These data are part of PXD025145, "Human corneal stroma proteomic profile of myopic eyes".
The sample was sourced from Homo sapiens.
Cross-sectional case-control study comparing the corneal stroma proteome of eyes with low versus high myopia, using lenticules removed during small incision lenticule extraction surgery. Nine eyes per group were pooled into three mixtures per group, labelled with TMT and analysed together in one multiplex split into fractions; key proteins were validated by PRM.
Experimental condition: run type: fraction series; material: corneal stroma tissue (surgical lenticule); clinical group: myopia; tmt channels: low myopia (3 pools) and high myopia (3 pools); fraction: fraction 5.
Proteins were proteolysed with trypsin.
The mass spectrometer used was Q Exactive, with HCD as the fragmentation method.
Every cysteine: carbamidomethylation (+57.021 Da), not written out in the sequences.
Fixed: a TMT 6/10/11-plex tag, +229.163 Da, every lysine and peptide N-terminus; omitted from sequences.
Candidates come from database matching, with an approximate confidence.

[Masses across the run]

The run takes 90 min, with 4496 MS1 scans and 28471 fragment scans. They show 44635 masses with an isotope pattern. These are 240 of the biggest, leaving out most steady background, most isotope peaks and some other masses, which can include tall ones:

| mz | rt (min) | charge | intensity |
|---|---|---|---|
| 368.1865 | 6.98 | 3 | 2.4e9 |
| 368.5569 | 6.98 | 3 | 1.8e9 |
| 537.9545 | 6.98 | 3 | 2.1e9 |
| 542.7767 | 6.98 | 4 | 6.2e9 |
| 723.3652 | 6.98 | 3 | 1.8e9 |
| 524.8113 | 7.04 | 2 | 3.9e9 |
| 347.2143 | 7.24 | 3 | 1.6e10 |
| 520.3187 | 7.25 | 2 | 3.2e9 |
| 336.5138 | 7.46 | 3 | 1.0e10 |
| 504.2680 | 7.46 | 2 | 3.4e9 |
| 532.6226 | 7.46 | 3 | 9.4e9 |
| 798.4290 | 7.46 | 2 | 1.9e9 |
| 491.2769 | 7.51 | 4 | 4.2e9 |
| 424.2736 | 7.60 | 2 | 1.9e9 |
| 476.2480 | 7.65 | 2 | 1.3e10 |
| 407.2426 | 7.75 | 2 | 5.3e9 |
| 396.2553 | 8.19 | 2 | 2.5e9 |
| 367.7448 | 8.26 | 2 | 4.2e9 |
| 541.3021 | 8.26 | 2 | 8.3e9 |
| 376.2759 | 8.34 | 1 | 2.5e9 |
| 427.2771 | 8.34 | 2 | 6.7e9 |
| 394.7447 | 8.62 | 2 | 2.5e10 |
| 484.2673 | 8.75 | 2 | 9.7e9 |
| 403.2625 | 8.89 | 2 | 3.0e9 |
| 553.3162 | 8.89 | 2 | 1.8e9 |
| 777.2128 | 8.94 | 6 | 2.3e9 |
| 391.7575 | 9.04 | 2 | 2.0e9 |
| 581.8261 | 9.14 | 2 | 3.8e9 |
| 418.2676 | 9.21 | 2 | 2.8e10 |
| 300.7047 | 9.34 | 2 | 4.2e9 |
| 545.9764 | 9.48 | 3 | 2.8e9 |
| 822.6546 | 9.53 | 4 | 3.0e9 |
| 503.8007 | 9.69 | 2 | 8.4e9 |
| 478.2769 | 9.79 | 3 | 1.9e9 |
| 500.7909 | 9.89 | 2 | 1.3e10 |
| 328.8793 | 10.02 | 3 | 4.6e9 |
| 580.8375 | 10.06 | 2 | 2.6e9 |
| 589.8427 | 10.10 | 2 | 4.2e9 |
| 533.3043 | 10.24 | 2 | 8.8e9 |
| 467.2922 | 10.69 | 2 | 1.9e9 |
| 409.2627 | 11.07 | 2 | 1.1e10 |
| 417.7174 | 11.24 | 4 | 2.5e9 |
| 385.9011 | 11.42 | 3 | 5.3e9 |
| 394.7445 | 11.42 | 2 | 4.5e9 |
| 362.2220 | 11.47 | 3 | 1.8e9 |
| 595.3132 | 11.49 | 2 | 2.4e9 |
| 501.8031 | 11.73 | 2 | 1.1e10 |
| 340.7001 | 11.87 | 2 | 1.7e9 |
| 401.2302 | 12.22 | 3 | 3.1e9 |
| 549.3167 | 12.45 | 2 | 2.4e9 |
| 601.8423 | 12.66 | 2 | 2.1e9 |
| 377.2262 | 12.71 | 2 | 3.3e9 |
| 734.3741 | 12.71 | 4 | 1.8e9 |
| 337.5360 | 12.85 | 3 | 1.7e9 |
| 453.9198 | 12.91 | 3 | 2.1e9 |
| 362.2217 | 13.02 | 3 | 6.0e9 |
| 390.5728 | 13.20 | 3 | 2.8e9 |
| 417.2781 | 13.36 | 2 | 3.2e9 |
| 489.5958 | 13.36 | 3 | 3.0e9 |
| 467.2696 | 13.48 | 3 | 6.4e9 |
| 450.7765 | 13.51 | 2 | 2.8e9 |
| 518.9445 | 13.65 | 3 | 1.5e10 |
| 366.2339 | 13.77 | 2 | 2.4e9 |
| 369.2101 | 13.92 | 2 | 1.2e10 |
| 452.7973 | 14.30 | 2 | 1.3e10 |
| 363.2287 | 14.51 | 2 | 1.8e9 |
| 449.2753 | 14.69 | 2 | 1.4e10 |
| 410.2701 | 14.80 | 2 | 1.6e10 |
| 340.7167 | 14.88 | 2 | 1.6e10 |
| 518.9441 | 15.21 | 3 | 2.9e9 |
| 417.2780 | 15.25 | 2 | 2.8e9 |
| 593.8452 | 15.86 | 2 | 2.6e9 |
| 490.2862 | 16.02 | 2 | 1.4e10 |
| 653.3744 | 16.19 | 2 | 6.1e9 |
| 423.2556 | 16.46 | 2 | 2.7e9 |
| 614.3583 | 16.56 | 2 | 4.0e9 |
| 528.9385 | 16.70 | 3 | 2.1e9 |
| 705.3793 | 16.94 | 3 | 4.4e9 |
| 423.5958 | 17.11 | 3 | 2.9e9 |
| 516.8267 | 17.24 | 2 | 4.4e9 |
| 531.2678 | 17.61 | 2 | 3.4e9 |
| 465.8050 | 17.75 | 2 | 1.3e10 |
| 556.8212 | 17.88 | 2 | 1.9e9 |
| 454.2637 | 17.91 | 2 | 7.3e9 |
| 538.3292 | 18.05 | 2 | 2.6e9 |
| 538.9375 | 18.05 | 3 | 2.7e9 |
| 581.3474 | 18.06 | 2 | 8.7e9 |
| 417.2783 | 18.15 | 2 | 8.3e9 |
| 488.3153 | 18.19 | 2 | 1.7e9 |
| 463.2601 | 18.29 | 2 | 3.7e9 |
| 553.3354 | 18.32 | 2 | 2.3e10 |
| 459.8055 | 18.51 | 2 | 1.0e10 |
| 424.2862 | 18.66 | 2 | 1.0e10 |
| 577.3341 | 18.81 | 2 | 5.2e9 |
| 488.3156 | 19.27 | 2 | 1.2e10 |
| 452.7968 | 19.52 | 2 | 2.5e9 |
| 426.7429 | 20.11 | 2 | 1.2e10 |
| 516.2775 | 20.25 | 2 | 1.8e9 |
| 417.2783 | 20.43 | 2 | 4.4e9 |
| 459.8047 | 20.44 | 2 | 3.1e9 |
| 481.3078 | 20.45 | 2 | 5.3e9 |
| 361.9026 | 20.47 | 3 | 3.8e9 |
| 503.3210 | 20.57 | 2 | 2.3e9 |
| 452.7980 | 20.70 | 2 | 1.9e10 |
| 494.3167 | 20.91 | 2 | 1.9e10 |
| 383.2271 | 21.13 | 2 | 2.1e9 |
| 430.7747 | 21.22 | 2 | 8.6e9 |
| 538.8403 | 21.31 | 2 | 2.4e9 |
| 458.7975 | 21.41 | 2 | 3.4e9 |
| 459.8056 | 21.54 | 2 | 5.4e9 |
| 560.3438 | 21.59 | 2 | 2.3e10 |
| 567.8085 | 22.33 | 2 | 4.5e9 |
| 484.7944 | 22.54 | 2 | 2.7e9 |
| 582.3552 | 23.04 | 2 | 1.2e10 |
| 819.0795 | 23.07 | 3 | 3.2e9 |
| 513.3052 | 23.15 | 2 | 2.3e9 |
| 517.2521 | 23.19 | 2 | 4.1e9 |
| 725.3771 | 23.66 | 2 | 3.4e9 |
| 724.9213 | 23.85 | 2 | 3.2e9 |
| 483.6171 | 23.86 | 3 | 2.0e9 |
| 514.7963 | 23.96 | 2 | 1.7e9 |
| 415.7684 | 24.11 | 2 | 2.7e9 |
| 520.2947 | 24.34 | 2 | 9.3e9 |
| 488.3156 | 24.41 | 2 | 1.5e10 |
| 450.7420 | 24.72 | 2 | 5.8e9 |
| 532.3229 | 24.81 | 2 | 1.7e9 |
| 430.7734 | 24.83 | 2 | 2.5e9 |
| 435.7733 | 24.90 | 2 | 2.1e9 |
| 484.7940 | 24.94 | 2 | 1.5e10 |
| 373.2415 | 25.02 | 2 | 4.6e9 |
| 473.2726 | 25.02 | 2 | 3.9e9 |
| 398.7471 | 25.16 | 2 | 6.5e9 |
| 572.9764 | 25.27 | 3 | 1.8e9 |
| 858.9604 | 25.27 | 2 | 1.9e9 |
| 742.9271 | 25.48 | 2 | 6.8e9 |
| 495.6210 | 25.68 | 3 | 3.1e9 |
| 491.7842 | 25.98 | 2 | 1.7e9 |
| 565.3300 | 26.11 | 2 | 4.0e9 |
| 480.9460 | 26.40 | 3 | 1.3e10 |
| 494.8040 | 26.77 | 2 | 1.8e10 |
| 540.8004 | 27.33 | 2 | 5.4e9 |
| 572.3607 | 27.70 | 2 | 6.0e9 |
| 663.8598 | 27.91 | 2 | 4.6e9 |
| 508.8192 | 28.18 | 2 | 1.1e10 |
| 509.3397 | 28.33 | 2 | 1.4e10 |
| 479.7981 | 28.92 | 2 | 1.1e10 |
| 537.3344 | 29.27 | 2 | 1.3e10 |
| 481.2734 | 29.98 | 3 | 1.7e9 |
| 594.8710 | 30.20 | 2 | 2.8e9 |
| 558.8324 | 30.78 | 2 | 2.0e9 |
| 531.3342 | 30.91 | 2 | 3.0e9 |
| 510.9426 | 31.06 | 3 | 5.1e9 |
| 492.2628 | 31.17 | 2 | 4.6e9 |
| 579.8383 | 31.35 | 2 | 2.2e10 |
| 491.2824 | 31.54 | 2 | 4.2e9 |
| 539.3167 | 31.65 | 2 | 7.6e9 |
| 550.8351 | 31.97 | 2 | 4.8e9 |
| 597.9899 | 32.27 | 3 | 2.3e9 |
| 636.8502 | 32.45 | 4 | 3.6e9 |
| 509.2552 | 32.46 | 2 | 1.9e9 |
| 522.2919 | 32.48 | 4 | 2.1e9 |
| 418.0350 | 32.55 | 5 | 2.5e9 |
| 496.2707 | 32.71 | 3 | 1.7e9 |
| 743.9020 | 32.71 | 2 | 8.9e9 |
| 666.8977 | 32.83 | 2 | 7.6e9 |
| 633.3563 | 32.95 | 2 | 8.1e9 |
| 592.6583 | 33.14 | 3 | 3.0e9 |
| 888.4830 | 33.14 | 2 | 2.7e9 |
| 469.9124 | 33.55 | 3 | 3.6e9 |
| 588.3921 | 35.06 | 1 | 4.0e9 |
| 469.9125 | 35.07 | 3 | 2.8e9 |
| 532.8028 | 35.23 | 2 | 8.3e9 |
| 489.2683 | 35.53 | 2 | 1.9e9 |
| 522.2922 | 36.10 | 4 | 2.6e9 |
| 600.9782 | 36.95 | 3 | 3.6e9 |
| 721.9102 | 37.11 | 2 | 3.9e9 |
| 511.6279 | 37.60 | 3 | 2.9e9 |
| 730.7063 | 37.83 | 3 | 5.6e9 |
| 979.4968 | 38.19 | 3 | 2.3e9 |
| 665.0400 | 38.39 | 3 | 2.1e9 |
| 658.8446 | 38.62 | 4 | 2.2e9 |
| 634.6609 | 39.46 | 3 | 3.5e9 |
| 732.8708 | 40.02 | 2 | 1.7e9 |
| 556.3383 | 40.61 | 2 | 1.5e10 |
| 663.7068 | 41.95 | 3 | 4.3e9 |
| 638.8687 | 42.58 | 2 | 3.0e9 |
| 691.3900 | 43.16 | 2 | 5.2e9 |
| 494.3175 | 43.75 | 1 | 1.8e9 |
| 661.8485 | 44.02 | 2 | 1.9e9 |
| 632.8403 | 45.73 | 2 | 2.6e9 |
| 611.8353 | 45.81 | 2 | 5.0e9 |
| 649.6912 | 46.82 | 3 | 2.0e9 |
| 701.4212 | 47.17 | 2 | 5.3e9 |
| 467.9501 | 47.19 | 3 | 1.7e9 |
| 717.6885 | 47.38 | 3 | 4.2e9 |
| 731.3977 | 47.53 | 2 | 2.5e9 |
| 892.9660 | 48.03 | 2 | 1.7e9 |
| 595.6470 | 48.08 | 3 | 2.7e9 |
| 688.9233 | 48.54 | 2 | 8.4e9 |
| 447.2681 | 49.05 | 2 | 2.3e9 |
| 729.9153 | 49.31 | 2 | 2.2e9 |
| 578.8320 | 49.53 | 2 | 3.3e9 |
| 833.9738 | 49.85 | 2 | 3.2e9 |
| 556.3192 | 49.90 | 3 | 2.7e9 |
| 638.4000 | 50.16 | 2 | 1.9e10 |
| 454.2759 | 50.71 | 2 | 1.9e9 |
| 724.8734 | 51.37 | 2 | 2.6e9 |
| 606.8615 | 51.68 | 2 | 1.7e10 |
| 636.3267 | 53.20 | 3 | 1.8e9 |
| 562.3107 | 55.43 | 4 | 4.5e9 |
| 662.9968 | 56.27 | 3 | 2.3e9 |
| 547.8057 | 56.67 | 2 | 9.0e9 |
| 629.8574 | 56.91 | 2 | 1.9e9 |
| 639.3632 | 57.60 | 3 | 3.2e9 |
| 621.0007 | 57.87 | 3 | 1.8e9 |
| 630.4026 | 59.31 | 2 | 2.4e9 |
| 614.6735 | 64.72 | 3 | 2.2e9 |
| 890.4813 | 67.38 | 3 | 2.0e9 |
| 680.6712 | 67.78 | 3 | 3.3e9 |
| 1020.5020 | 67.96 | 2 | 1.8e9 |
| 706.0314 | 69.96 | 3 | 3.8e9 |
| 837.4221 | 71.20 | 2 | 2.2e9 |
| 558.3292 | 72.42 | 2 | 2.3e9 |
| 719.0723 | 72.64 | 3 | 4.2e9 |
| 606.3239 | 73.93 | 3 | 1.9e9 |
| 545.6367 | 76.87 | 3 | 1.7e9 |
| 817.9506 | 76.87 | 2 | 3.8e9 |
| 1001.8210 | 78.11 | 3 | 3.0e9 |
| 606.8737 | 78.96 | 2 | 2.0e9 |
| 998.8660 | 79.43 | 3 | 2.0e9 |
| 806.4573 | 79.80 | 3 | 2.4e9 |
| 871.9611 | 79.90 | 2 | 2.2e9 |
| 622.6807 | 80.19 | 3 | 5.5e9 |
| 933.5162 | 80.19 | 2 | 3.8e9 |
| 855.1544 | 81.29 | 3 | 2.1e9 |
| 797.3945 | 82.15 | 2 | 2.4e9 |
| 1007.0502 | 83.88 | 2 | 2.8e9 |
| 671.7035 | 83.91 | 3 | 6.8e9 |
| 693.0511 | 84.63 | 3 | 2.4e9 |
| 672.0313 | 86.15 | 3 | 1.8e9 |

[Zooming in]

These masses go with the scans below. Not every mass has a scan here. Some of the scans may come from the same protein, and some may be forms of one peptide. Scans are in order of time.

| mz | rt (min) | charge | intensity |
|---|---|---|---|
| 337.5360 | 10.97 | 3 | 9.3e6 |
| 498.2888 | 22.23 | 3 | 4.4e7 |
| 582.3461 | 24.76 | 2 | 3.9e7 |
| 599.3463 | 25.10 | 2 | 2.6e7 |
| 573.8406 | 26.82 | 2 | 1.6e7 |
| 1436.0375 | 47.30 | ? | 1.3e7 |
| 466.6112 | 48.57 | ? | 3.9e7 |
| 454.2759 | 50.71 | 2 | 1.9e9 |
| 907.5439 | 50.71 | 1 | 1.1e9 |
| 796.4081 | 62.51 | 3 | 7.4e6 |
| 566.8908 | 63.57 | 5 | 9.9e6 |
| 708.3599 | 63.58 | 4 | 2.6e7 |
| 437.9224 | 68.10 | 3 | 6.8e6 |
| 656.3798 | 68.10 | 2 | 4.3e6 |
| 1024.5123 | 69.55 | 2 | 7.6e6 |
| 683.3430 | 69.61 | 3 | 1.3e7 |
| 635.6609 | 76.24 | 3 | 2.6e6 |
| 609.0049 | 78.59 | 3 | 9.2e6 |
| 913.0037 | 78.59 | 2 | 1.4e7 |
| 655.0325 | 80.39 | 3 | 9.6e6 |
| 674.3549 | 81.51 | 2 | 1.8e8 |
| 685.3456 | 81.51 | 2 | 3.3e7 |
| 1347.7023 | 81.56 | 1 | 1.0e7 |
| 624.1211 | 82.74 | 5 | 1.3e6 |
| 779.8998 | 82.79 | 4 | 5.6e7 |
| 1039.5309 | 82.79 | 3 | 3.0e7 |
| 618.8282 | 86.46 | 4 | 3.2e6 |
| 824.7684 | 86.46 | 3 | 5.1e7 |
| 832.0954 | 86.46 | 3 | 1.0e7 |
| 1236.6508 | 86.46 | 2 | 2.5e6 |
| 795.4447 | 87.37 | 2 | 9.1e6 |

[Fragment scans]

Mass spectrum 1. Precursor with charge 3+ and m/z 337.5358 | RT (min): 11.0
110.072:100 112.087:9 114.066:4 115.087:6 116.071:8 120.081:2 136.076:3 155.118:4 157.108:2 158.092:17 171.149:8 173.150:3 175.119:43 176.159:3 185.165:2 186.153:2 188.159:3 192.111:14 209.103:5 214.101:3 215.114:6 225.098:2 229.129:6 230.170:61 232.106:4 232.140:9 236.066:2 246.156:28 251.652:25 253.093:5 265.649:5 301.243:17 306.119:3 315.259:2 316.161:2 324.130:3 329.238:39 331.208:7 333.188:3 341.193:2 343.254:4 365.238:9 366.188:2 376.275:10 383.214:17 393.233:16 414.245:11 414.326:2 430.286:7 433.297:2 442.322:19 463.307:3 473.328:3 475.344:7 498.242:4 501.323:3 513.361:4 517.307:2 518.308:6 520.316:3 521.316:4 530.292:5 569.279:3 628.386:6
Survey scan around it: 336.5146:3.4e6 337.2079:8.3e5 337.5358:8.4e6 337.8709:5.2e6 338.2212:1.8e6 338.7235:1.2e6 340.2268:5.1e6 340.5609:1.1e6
First choice: VLADHAR (high, 99%)
Interpreted peaks: H immonium at 110.072, R-NH3 immonium at 112.087, y1-H2O at 157.108, y1-NH3 at 158.092, y1 at 175.119, y3++ at 192.111, internal HA at 209.103, internal DH-CO at 225.098, y2-NH3 at 229.129, intact tag at 230.170, y2 at 246.156, internal DH at 253.093, a1 at 301.243, internal ADH at 324.130, b1 at 329.238, y3-NH3 at 366.188, y3 at 383.214, a2 at 414.326, b2 at 442.322, y4 at 498.242, b3 at 513.361, y5 at 569.279, b4 at 628.386

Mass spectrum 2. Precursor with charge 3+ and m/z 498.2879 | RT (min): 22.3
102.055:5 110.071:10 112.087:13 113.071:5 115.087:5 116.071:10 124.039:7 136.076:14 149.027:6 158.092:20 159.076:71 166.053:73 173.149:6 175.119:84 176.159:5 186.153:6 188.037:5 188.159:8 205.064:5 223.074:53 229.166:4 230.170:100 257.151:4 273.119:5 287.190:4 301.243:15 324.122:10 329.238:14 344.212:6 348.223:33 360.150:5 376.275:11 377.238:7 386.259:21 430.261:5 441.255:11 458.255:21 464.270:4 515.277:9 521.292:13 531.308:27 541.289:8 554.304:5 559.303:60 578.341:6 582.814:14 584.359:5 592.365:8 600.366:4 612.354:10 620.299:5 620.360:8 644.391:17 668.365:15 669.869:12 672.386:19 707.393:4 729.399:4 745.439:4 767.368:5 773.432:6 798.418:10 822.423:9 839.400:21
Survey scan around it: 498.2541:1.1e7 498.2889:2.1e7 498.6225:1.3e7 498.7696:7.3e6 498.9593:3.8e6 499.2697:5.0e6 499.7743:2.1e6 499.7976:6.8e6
First choice: VGPEADKYR (high, 99%)
Interpreted peaks: E immonium at 102.055, R-NH3 immonium at 112.087, Y immonium at 136.076, y1-NH3 at 158.092, y1 at 175.119, intact tag at 230.170, a1 at 301.243, b1 at 329.238, y3++ at 348.223, b2 at 386.259, y5++ at 441.255, y7++ at 554.304, b7++ at 578.341, y8++ at 582.814, a4 at 584.359, b4 at 612.354, internal ADKY at 707.393, b6 at 798.418

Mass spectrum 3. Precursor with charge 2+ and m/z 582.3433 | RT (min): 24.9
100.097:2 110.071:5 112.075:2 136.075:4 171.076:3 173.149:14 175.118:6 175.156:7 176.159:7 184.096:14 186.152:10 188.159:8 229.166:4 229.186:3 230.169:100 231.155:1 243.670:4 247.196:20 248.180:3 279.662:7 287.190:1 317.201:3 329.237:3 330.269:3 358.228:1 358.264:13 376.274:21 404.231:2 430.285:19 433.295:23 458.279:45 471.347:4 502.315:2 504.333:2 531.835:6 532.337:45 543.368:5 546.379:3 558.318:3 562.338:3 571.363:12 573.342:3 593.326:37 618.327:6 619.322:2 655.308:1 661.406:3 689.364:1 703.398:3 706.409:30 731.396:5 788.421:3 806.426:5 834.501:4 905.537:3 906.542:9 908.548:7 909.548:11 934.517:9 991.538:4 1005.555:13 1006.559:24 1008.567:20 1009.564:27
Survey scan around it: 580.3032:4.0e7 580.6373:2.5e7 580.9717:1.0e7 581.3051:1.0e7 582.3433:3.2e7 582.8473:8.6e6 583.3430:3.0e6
First choice: none found

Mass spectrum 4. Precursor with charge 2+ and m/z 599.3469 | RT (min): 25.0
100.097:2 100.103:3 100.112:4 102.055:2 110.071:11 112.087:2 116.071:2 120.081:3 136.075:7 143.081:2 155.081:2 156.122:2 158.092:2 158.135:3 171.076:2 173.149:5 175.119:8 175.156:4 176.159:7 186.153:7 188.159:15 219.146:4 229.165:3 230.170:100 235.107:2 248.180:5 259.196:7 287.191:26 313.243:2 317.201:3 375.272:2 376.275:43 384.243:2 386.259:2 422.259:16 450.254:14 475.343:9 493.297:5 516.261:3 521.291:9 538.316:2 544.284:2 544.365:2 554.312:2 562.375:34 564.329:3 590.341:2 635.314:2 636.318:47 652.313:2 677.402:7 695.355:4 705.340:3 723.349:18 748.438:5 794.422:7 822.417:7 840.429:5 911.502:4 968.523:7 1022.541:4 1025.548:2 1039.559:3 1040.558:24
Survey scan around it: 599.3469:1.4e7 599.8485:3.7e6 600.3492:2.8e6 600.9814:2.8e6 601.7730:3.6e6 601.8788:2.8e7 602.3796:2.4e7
First choice: GDYASVK (very low, 20%) / GYDASVK (very low, 10%)
Two adjacent residues could be the other way round.
Interpreted peaks (top candidate): Y immonium at 136.075, intact tag at 230.170, a1 at 259.196, b1 at 287.191, y1 at 376.275, y2 at 475.343, y3-H2O at 544.365, y3 at 562.375, precursor-H2O++ at 590.341, b4 at 636.318, a5 at 695.355, b5-H2O at 705.340, b5 at 723.349, a6 at 794.422, b6 at 822.417, y6 at 911.502

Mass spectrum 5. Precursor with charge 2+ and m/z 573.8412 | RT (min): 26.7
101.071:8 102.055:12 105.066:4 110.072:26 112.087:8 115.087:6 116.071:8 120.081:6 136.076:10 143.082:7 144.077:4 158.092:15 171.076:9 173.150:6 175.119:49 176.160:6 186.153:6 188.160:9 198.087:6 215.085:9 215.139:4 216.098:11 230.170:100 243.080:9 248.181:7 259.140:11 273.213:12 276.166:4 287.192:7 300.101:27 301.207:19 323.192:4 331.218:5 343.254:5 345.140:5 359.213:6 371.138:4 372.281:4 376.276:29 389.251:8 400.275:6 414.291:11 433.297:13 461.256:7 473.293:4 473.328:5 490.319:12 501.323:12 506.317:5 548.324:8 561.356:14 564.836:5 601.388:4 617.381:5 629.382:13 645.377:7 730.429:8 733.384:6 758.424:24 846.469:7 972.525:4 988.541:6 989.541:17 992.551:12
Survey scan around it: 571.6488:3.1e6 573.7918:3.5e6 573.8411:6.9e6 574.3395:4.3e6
First choice: ALSQEITR (fairly high, 90%)
Interpreted peaks: Q immonium at 101.071, E immonium at 102.055, R-NH3 immonium at 112.087, y1-NH3 at 158.092, y1 at 175.119, intact tag at 230.170, y2-NH3 at 259.140, a1 at 273.213, y2 at 276.166, b1 at 301.207, internal SQE at 345.140, y3 at 389.251, b2 at 414.291, a3 at 473.328, b3 at 501.323, precursor-H2O++ at 564.836, a4 at 601.388, b4 at 629.382, a5 at 730.429, y6 at 733.384, b5 at 758.424, y7 at 846.469

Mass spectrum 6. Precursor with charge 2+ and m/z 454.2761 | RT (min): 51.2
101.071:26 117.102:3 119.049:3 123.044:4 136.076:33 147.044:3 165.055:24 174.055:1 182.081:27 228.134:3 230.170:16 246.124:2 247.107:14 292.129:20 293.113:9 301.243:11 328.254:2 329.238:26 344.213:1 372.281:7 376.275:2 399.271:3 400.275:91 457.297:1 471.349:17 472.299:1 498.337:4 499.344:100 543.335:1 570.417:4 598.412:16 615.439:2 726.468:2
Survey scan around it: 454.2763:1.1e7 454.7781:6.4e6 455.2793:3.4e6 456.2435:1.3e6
First choice: VAVVAGY (fairly high, 95%)
Interpreted peaks: Y immonium at 136.076, y1 at 182.081, internal VAG at 228.134, intact tag at 230.170, y3-H2O at 292.129, a1 at 301.243, b1 at 329.238, a2 at 372.281, b2 at 400.275, a3 at 471.349, b3 at 499.344, a4 at 570.417, b4 at 598.412, b6 at 726.468

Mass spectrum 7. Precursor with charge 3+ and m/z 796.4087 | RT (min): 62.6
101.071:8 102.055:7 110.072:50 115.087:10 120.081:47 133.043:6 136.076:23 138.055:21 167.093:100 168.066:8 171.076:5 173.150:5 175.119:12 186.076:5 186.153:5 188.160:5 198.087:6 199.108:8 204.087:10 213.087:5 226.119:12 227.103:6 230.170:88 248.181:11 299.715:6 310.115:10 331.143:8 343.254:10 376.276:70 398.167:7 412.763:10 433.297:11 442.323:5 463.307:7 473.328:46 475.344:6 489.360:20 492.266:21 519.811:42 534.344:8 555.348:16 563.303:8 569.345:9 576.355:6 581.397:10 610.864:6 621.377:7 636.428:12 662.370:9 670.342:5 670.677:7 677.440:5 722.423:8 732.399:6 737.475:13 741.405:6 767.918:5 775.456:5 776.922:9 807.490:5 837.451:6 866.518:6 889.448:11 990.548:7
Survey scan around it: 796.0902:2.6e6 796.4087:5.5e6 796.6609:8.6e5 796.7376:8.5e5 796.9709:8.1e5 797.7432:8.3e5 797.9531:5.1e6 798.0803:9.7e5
First choice: FN[Deamidated]AVLTNPQGDYDTSTGK (high, 98%)
Interpreted peaks: Q immonium at 101.071, F immonium at 120.081, Y immonium at 136.076, intact tag at 230.170, y1 at 376.276, internal PQGD at 398.167, y2 at 433.297, b2 at 492.266, y3 at 534.344, b3 at 563.303, y4 at 621.377, b4 at 662.370, y5 at 722.423, b5 at 775.456, y6 at 837.451, b7 at 990.548

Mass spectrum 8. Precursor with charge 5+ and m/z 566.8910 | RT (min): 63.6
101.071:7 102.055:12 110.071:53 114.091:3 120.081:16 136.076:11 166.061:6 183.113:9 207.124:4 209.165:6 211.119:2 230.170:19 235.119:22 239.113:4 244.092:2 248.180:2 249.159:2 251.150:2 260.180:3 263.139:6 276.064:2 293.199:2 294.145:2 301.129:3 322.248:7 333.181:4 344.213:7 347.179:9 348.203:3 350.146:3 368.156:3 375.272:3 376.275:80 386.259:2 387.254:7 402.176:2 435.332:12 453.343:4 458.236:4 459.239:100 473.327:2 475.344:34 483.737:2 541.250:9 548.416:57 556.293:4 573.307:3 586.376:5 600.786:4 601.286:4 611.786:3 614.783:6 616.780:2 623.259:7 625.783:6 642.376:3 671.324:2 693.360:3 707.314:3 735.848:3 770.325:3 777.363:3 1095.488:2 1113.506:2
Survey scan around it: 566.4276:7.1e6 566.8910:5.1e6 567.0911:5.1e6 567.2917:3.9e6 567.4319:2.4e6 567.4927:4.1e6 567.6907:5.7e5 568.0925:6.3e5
First choice: NDPHLCDFIETHYLNEQVK (high, 99%)
Interpreted peaks: Q immonium at 101.071, E immonium at 102.055, H immonium at 110.071, F immonium at 120.081, Y immonium at 136.076, internal PH-CO at 207.124, internal TH-CO at 211.119, intact tag at 230.170, internal PH at 235.119, internal TH at 239.113, internal NE at 244.092, internal HL at 251.150, internal CD at 276.064, internal HY at 301.129, b1 at 344.213, b4++ at 347.179, internal PHL at 348.203, internal DPH at 350.146, internal ETH at 368.156, y1 at 376.275, internal THY at 402.176, b2 at 459.239, y2 at 475.344, b6++ at 483.737, b7++ at 541.250, b3 at 556.293, y3-NH3 at 586.376, b8++ at 614.783, internal PHLCD at 623.259, b9++ at 671.324, b10++ at 735.848, internal PHLCDF at 770.325, b11-H2O++ at 777.363

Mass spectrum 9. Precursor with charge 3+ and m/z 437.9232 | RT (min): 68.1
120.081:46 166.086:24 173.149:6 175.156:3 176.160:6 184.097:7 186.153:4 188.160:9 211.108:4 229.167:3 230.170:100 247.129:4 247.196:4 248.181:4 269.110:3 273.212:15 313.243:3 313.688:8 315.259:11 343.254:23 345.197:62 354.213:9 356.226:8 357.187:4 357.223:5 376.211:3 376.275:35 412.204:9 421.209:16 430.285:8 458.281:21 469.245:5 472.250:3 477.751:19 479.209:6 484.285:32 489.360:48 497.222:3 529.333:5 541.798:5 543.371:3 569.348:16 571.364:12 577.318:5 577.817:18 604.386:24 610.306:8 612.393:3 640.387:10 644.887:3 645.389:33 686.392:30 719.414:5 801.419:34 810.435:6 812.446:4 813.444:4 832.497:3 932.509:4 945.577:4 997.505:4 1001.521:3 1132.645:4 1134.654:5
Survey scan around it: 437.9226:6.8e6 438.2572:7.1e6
First choice: DLLDDLK, carrying a sodium ion in place of a proton (+21.982 Da) at an undetermined site (fairly high, 85%) / DLIDDLK with a sodium ion in place of a proton (+21.982 Da); the site is not settled (very low, 5%)
These differ only by I and L, which have the same mass.
Interpreted peaks (top candidate): intact tag at 230.170, y3++ at 313.688, b1 at 345.197, y1 at 376.275, a2 at 430.285, b2 at 458.281, internal LLDD[Cation:Na] at 479.209, y6++ at 484.285, y2 at 489.360, a3 at 543.371, b3 at 571.364, b4 at 686.392

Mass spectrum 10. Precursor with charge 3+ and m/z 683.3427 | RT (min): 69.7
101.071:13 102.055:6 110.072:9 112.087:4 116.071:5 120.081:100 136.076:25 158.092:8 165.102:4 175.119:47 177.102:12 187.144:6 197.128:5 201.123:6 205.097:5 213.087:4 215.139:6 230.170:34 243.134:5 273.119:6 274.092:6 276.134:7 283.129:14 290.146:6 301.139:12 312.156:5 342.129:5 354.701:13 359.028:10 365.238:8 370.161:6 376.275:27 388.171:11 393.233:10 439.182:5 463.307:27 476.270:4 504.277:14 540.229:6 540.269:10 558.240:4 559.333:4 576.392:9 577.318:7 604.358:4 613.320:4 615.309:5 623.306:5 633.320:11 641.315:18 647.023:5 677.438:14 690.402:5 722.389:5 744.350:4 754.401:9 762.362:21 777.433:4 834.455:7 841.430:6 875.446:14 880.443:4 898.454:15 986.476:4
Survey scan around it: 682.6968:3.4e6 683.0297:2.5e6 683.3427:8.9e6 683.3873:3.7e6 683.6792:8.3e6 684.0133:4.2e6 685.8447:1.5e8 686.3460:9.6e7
First choice: YM[Oxidation]TISGFQIEETIDR (high, 99%)
Interpreted peaks: Q immonium at 101.071, E immonium at 102.055, R-NH3 immonium at 112.087, F immonium at 120.081, Y immonium at 136.076, y1-NH3 at 158.092, y1 at 175.119, internal GF-CO at 177.102, internal TI-CO at 187.144, internal TI-H2O at 197.128, internal IS at 201.123, internal GF at 205.097, internal TI at 215.139, intact tag at 230.170, internal IE at 243.134, y2-NH3 at 273.119, internal FQ at 276.134, y2 at 290.146, a1 at 365.238, b1 at 393.233, b2-CH4SO at 476.270, y4 at 504.277, b2 at 540.269, b3-CH4SO at 577.318, a3 at 613.320, y5-H2O at 615.309, b3-H2O at 623.306, y5 at 633.320, b3 at 641.315, b4-CH4SO at 690.402, y6-H2O at 744.350, b4 at 754.401, y6 at 762.362, b5-CH4SO at 777.433, b6-CH4SO at 834.455, b5 at 841.430, y7 at 875.446, b6-H2O at 880.443, b6 at 898.454, y8-NH3 at 986.476

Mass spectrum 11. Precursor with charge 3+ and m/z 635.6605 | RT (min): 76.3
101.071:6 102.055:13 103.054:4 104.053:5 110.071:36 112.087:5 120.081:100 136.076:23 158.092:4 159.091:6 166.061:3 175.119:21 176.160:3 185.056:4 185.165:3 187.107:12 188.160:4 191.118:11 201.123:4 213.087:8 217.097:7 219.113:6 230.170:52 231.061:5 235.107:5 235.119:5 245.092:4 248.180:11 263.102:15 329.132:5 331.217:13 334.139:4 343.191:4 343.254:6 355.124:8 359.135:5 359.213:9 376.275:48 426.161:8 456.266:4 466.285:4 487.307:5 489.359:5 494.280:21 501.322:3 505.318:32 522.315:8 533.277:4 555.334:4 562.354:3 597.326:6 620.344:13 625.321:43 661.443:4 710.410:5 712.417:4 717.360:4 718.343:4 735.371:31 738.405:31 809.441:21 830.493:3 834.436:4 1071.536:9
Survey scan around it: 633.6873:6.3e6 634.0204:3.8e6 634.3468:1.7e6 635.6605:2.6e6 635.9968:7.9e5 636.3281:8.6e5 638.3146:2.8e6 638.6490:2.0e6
First choice: TYMLAFDVN[Deamidated]DEK (high, 99%)
Interpreted peaks: E immonium at 102.055, M immonium at 104.053, F immonium at 120.081, Y immonium at 136.076, internal AF-CO at 191.118, internal AF at 219.113, intact tag at 230.170, internal N[Deamidated]D at 231.061, internal FD-CO at 235.107, internal FD at 263.102, b1 at 331.217, internal AFD at 334.139, y1 at 376.275, a2 at 466.285, y2-H2O at 487.307, b2 at 494.280, y2 at 505.318, a3 at 597.326, y3 at 620.344, b3 at 625.321, a4 at 710.410, y4-H2O at 717.360, y4-NH3 at 718.343, y4 at 735.371, b4 at 738.405, b5 at 809.441, y5 at 834.436, b7 at 1071.536

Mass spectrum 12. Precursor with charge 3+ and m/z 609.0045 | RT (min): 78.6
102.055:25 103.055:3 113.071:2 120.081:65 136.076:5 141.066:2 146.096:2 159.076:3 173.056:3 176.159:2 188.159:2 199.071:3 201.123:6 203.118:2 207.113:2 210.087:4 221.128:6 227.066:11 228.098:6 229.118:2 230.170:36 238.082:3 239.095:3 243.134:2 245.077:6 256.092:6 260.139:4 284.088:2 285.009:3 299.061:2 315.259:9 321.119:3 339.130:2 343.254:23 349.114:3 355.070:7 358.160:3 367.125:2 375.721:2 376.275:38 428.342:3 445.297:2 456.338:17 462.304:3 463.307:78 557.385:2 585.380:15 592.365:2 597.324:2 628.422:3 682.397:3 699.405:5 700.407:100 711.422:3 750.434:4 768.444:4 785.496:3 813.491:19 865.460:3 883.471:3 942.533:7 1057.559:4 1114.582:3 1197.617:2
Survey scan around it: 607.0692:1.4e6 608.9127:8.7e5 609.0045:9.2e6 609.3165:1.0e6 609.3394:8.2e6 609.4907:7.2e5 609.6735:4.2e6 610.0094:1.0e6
First choice: LIEDIEDGTFSK (high, 99%)
Interpreted peaks: E immonium at 102.055, F immonium at 120.081, internal GT-H2O at 141.066, internal GT at 159.076, internal DG at 173.056, internal DI-CO at 201.123, internal ED-H2O at 227.066, internal DI at 229.118, intact tag at 230.170, internal IE at 243.134, internal ED at 245.077, a1 at 315.259, b1 at 343.254, internal IED at 358.160, y5-H2O++ at 375.721, y1 at 376.275, a2 at 428.342, y2-H2O at 445.297, b2 at 456.338, y2 at 463.307, a3 at 557.385, b3 at 585.380, y3-H2O at 592.365, b4-H2O at 682.397, b4 at 700.407, y4 at 711.422, y5-H2O at 750.434, y5 at 768.444, a5 at 785.496, b5 at 813.491, y6-H2O at 865.460, y6 at 883.471, b6 at 942.533, b7 at 1057.559, b8 at 1114.582, b9-H2O at 1197.617

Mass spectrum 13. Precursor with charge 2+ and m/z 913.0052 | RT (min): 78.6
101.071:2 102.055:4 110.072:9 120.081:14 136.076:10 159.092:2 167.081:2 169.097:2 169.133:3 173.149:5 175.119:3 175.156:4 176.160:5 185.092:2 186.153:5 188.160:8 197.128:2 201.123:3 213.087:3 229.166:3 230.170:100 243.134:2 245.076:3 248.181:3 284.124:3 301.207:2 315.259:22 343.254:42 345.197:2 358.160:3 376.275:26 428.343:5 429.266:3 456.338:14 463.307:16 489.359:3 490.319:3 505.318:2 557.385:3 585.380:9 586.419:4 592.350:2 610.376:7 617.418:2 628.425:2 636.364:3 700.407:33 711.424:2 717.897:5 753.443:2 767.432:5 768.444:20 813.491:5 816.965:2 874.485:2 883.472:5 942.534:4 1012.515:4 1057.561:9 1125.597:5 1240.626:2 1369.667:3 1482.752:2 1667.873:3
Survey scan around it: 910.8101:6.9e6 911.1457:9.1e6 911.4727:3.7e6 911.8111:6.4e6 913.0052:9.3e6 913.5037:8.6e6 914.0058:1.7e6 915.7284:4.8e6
The same neutral mass as scan 12, in a different charge state and at about the same time. Shared peaks include scan 12's b5, b6, b7, y1, y2, y4, y5 and y6.
First choice: LIEDIEDGTFSK (high, 99%)
Interpreted peaks: E immonium at 102.055, F immonium at 120.081, intact tag at 230.170, internal IE at 243.134, internal ED at 245.076, a1 at 315.259, b1 at 343.254, internal IED at 358.160, y1 at 376.275, a2 at 428.343, b2 at 456.338, y2 at 463.307, a3 at 557.385, b3 at 585.380, y3 at 610.376, b4 at 700.407, y4 at 711.424, y5 at 768.444, b5 at 813.491, y6 at 883.472, b6 at 942.534, y7 at 1012.515, b7 at 1057.561, y8 at 1125.597, y9 at 1240.626, y10 at 1369.667, y11 at 1482.752

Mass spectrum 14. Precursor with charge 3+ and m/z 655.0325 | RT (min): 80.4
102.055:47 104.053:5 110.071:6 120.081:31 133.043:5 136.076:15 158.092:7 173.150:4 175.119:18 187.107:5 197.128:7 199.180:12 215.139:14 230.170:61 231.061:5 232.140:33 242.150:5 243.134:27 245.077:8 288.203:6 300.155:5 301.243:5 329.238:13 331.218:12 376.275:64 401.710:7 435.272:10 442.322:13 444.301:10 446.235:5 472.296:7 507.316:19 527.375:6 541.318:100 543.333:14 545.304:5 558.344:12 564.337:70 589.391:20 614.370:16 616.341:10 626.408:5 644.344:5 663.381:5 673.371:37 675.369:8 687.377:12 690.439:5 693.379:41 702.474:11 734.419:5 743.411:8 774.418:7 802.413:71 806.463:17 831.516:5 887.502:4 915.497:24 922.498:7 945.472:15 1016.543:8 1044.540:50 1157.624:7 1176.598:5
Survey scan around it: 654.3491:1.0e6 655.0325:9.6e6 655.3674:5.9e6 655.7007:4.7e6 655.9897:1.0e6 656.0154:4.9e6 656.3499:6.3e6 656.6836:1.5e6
First choice: TLNDELEIIEGMK (high, 99%)
Interpreted peaks: E immonium at 102.055, M immonium at 104.053, internal EL-CO at 215.139, intact tag at 230.170, internal EL at 243.134, internal DE at 245.077, internal IEG at 300.155, b1 at 331.218, y1 at 376.275, b2 at 444.301, y2 at 507.316, b3-NH3 at 541.318, b3 at 558.344, y3 at 564.337, b4 at 673.371, y4-H2O at 675.369, y4 at 693.379, a5 at 774.418, b5 at 802.413, y5 at 806.463, a6 at 887.502, b6 at 915.497, a7 at 1016.543, b7 at 1044.540, b8 at 1157.624

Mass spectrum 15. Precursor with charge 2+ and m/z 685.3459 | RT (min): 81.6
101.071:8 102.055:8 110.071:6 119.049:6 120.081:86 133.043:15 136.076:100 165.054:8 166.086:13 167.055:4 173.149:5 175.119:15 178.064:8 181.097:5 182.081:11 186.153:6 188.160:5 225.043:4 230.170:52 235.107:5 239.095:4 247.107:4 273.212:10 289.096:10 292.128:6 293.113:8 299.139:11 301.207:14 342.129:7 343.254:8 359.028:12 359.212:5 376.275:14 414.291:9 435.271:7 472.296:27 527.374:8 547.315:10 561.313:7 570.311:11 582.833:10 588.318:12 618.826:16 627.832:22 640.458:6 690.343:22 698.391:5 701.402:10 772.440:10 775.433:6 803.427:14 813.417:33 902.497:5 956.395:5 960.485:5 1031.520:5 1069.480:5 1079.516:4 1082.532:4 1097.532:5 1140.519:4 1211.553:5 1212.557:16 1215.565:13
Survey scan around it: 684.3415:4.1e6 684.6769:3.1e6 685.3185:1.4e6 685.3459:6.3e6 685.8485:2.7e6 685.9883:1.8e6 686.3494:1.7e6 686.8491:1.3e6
First choice: ALLLLCGEDD with a sodium ion in place of a proton (+21.982 Da) (unlocalised) (low, 40%)
Interpreted peaks: C(cam) immonium at 133.043, intact tag at 230.170, a1 at 273.212, b1 at 301.207, b2 at 414.291, b3 at 527.374, b4 at 640.458, y8 at 956.395, y9 at 1069.480

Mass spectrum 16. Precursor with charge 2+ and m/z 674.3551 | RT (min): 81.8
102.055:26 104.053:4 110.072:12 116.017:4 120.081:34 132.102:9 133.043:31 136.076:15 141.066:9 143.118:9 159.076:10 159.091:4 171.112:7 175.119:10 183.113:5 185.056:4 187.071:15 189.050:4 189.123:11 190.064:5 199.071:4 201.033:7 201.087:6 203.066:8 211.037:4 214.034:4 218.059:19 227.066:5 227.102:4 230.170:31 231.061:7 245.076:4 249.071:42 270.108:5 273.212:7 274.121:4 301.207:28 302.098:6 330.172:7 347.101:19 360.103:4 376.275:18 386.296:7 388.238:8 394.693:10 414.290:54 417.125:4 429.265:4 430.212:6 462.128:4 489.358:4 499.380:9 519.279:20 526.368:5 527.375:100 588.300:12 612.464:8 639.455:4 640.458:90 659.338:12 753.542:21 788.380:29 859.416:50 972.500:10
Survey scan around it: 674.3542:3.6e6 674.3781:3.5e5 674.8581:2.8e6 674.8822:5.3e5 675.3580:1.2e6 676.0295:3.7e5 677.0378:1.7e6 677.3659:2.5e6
First choice: ALLLLCGEDD (high, 98%)
Interpreted peaks: E immonium at 102.055, C(cam) immonium at 133.043, intact tag at 230.170, y2-H2O at 231.061, y2 at 249.071, a1 at 273.212, b1 at 301.207, internal GED at 302.098, internal CGE at 347.101, y3-H2O at 360.103, a2 at 386.296, b2 at 414.290, y4-H2O at 417.125, internal CGED at 462.128, a3 at 499.380, b3 at 527.375, a4 at 612.464, b4 at 640.458, b5 at 753.542

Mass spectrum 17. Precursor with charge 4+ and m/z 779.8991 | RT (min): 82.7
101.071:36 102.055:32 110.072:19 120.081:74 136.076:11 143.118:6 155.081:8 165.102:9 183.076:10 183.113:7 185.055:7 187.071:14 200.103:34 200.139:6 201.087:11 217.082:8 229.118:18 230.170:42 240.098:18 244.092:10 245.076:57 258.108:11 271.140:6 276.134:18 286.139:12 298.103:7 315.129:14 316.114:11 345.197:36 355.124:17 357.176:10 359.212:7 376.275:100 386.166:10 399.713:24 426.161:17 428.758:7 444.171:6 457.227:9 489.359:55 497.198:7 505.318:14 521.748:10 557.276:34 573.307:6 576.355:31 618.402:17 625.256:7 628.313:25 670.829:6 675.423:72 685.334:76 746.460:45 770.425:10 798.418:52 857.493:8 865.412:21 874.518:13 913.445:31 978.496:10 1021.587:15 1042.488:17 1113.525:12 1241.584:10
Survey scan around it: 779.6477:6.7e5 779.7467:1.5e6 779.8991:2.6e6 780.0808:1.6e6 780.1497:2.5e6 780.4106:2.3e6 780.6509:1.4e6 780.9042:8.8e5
First choice: DPDAGIDEAQVEQDAQALFQAGELK (high, 99%)
Interpreted peaks: Q immonium at 101.071, E immonium at 102.055, F immonium at 120.081, internal EA-H2O at 183.076, internal DA at 187.071, internal AQ at 200.103, internal EA at 201.087, internal DE-CO at 217.082, internal ID at 229.118, intact tag at 230.170, internal EQ-H2O at 240.098, internal QD at 244.092, internal DE at 245.076, internal EQ at 258.108, internal AQA at 271.140, internal FQ at 276.134, internal GID at 286.139, internal DEA-H2O at 298.103, internal QDA at 315.129, internal DEA at 316.114, b1 at 345.197, internal QVE at 357.176, y1 at 376.275, internal DAQA at 386.166, y6-H2O++ at 428.758, internal DEAQ at 444.171, y2 at 489.359, b3 at 557.276, y3 at 618.402, b4 at 628.313, y4 at 675.423, b5 at 685.334, y5 at 746.460, a6 at 770.425, b6 at 798.418, y6-NH3 at 857.493, y6 at 874.518, b7 at 913.445, y7 at 1021.587, b8 at 1042.488, b9 at 1113.525, b10 at 1241.584

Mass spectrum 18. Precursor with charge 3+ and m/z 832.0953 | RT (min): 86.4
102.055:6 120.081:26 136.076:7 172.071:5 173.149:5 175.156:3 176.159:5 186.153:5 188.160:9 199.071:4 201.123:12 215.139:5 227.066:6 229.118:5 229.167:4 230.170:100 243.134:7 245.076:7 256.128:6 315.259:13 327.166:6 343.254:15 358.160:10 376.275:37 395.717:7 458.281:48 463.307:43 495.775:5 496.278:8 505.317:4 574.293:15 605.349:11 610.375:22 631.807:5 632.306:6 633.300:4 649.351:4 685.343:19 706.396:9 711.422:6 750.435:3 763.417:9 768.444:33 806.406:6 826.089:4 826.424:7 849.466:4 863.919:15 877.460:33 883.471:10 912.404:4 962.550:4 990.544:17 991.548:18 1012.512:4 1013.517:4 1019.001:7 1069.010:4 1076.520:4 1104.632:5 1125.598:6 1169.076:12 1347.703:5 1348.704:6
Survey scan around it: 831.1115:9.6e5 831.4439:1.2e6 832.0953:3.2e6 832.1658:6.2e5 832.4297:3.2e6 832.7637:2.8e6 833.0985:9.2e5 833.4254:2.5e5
Against scan 13, the neutral mass is about 669.27 Da heavier. The peaks in common include scan 13's y1, y2, y3, y4, y5, y6, y7 and y8.
First choice: LDFTGNLIEDIEDGTFSK + a sodium ion in place of a proton (+21.982 Da) (site open) (fairly high, 90%)
Interpreted peaks: E immonium at 102.055, F immonium at 120.081, internal GN at 172.071, internal IE-CO at 215.139, internal ED-H2O at 227.066, intact tag at 230.170, internal IE at 243.134, internal ED at 245.076, a1 at 315.259, b1 at 343.254, internal IED at 358.160, y1 at 376.275, b2 at 458.281, y2 at 463.307, b3 at 605.349, y3 at 610.375, y9++ at 631.807, y9++ 13C at 632.306, b4 at 706.396, y4 at 711.422, y5-H2O at 750.435, b5 at 763.417, y5 at 768.444, precursor-H2O+++ at 826.089, precursor-NH3+++ at 826.424, a6 at 849.466, b6 at 877.460, y6 at 883.471, a7 at 962.550, b7 at 990.544, b7 13C at 991.548, y7 at 1012.512, y7 13C at 1013.517, y16++ at 1019.001, y17++ at 1076.520, y8 at 1125.598

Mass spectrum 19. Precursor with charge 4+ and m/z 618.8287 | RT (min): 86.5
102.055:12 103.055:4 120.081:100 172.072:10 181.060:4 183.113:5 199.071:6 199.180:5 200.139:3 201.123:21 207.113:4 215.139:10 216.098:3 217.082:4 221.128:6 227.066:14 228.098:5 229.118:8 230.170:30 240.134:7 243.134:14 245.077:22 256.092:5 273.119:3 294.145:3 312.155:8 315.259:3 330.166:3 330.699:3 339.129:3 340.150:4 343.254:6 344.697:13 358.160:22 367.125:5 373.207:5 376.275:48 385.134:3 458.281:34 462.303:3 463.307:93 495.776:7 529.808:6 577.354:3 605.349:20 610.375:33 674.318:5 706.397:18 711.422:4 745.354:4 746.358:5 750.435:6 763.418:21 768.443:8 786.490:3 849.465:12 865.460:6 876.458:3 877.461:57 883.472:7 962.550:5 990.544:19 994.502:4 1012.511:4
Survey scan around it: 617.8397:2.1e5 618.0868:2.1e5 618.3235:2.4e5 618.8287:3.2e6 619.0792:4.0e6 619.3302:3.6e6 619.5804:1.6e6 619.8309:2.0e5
Compared with scan 18, the neutral mass is about 21.98 Da lighter. Shared peaks include that scan's b7, y1, y2, y3, y4, y5, y6 and y7.
First choice: LDFTGNLIEDIEDGTFSK (high, 99%)
Interpreted peaks: E immonium at 102.055, F immonium at 120.081, internal GN at 172.072, internal DI-CO at 201.123, internal IE-CO at 215.139, internal ED-CO at 217.082, internal ED-H2O at 227.066, internal DI at 229.118, intact tag at 230.170, internal IE at 243.134, internal ED at 245.077, internal TGN at 273.119, a1 at 315.259, internal IED-H2O at 340.150, b1 at 343.254, internal IED at 358.160, y1 at 376.275, b2 at 458.281, y2 at 463.307, a3 at 577.354, b3 at 605.349, y3 at 610.375, b4 at 706.397, y4 at 711.422, y5-H2O at 750.435, b5 at 763.418, y5 at 768.443, a6 at 849.465, y6-H2O at 865.460, b6 at 877.461, y6 at 883.472, a7 at 962.550, b7 at 990.544, y7-H2O at 994.502, y7 at 1012.511

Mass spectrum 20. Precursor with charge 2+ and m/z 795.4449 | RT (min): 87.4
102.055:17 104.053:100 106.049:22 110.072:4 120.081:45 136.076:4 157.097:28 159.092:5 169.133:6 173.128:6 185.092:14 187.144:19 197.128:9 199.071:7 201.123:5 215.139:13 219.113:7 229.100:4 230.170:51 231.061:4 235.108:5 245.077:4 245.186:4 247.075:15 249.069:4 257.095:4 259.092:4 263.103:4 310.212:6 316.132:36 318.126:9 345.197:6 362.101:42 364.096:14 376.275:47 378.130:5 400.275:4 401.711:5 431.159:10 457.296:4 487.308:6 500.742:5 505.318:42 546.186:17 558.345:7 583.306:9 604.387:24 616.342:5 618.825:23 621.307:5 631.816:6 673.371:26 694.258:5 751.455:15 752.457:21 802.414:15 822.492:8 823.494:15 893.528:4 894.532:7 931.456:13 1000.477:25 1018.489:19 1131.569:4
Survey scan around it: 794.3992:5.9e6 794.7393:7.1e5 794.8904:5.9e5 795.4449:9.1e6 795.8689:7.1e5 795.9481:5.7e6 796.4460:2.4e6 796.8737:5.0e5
First choice: GLGTDEESILTLL (fairly high, 90%)
Interpreted peaks: E immonium at 102.055, intact tag at 230.170, y2 at 245.186, b2 at 400.275, b3 at 457.296, b4 at 558.345, b5 at 673.371, b6 at 802.414, b7 at 931.456, b8-H2O at 1000.477, b8 at 1018.489, b9 at 1131.569

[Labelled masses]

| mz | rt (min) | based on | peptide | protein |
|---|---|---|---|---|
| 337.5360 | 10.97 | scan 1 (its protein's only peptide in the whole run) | VLADHAR | AARS1 (rests on one peptide) |
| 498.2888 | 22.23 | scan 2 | VGPEADKYR | FGG |
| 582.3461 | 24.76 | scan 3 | no label | - |
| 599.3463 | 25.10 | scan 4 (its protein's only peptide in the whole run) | GDYASVK (only a guess) | TRPC4, if the peptide is right (rests on one peptide) |
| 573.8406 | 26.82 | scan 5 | ALSQEITR | CYTL1 |
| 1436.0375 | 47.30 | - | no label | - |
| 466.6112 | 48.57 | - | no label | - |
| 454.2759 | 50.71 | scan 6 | VAVVAGY | AHCY |
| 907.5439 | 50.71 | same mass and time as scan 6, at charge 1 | VAVVAGY | AHCY |
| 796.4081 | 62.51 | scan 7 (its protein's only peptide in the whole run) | FN[Deamidated]AVLTNPQGDYDTSTGK | C1QC (rests on one peptide) |
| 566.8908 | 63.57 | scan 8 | NDPHLCDFIETHYLNEQVK | FTH1 |
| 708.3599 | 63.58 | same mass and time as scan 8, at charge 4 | NDPHLCDFIETHYLNEQVK | FTH1 |
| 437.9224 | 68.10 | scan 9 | DLLDDLK, carrying a sodium ion in place of a proton (+21.982 Da) at an undetermined site | ANXA5 (or a close relative) |
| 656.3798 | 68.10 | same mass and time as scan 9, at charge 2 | DLLDDLK with a sodium ion in place of a proton (+21.982 Da); the site is not settled | ANXA5 (or a close relative) |
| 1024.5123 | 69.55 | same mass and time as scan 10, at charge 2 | YM[Oxidation]TISGFQIEETIDR | ANXA5 |
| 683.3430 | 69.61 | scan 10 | YM[Oxidation]TISGFQIEETIDR | ANXA5 |
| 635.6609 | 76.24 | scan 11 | TYMLAFDVN[Deamidated]DEK | ORM1 |
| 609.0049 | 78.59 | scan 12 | LIEDIEDGTFSK | OGN |
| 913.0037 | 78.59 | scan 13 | LIEDIEDGTFSK | OGN |
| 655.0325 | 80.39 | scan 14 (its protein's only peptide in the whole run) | TLNDELEIIEGMK | HSPD1 (rests on one peptide) |
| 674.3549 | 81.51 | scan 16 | ALLLLCGEDD | ANXA5 |
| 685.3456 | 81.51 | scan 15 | ALLLLCGEDD, carrying a sodium ion in place of a proton (+21.982 Da) at an undetermined site (only a guess) | ANXA5, if the peptide is right |
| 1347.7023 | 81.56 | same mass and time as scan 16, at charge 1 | ALLLLCGEDD | ANXA5 |
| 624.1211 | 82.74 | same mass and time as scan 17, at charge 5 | DPDAGIDEAQVEQDAQALFQAGELK | ANXA5 |
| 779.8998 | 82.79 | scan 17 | DPDAGIDEAQVEQDAQALFQAGELK | ANXA5 |
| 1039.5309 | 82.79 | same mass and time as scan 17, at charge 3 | DPDAGIDEAQVEQDAQALFQAGELK | ANXA5 |
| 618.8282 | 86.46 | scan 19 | LDFTGNLIEDIEDGTFSK | OGN |
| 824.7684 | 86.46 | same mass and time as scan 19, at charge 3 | LDFTGNLIEDIEDGTFSK | OGN |
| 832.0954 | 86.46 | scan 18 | LDFTGNLIEDIEDGTFSK plus a sodium ion in place of a proton (+21.982 Da), site not determined | OGN |
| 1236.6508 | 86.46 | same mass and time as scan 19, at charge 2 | LDFTGNLIEDIEDGTFSK | OGN |
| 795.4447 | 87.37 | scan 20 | GLGTDEESILTLL | ANXA5 |

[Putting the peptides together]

- Scans 9, 10, 16, 17 and 20: 5 peptides of Annexin A5 (ANXA5, P08758). These scans cover residues 30-42, 64-70, 162-186, 213-227 and 311-320 of its 320 residues. 1 of the peptides could also come from a close relative. Scan 15 may belong here too.
- Scans 12, 13, 18 and 19: 2 peptides of Mimecan (OGN, P20774). These scans cover residues 148-165 of its 298 residues.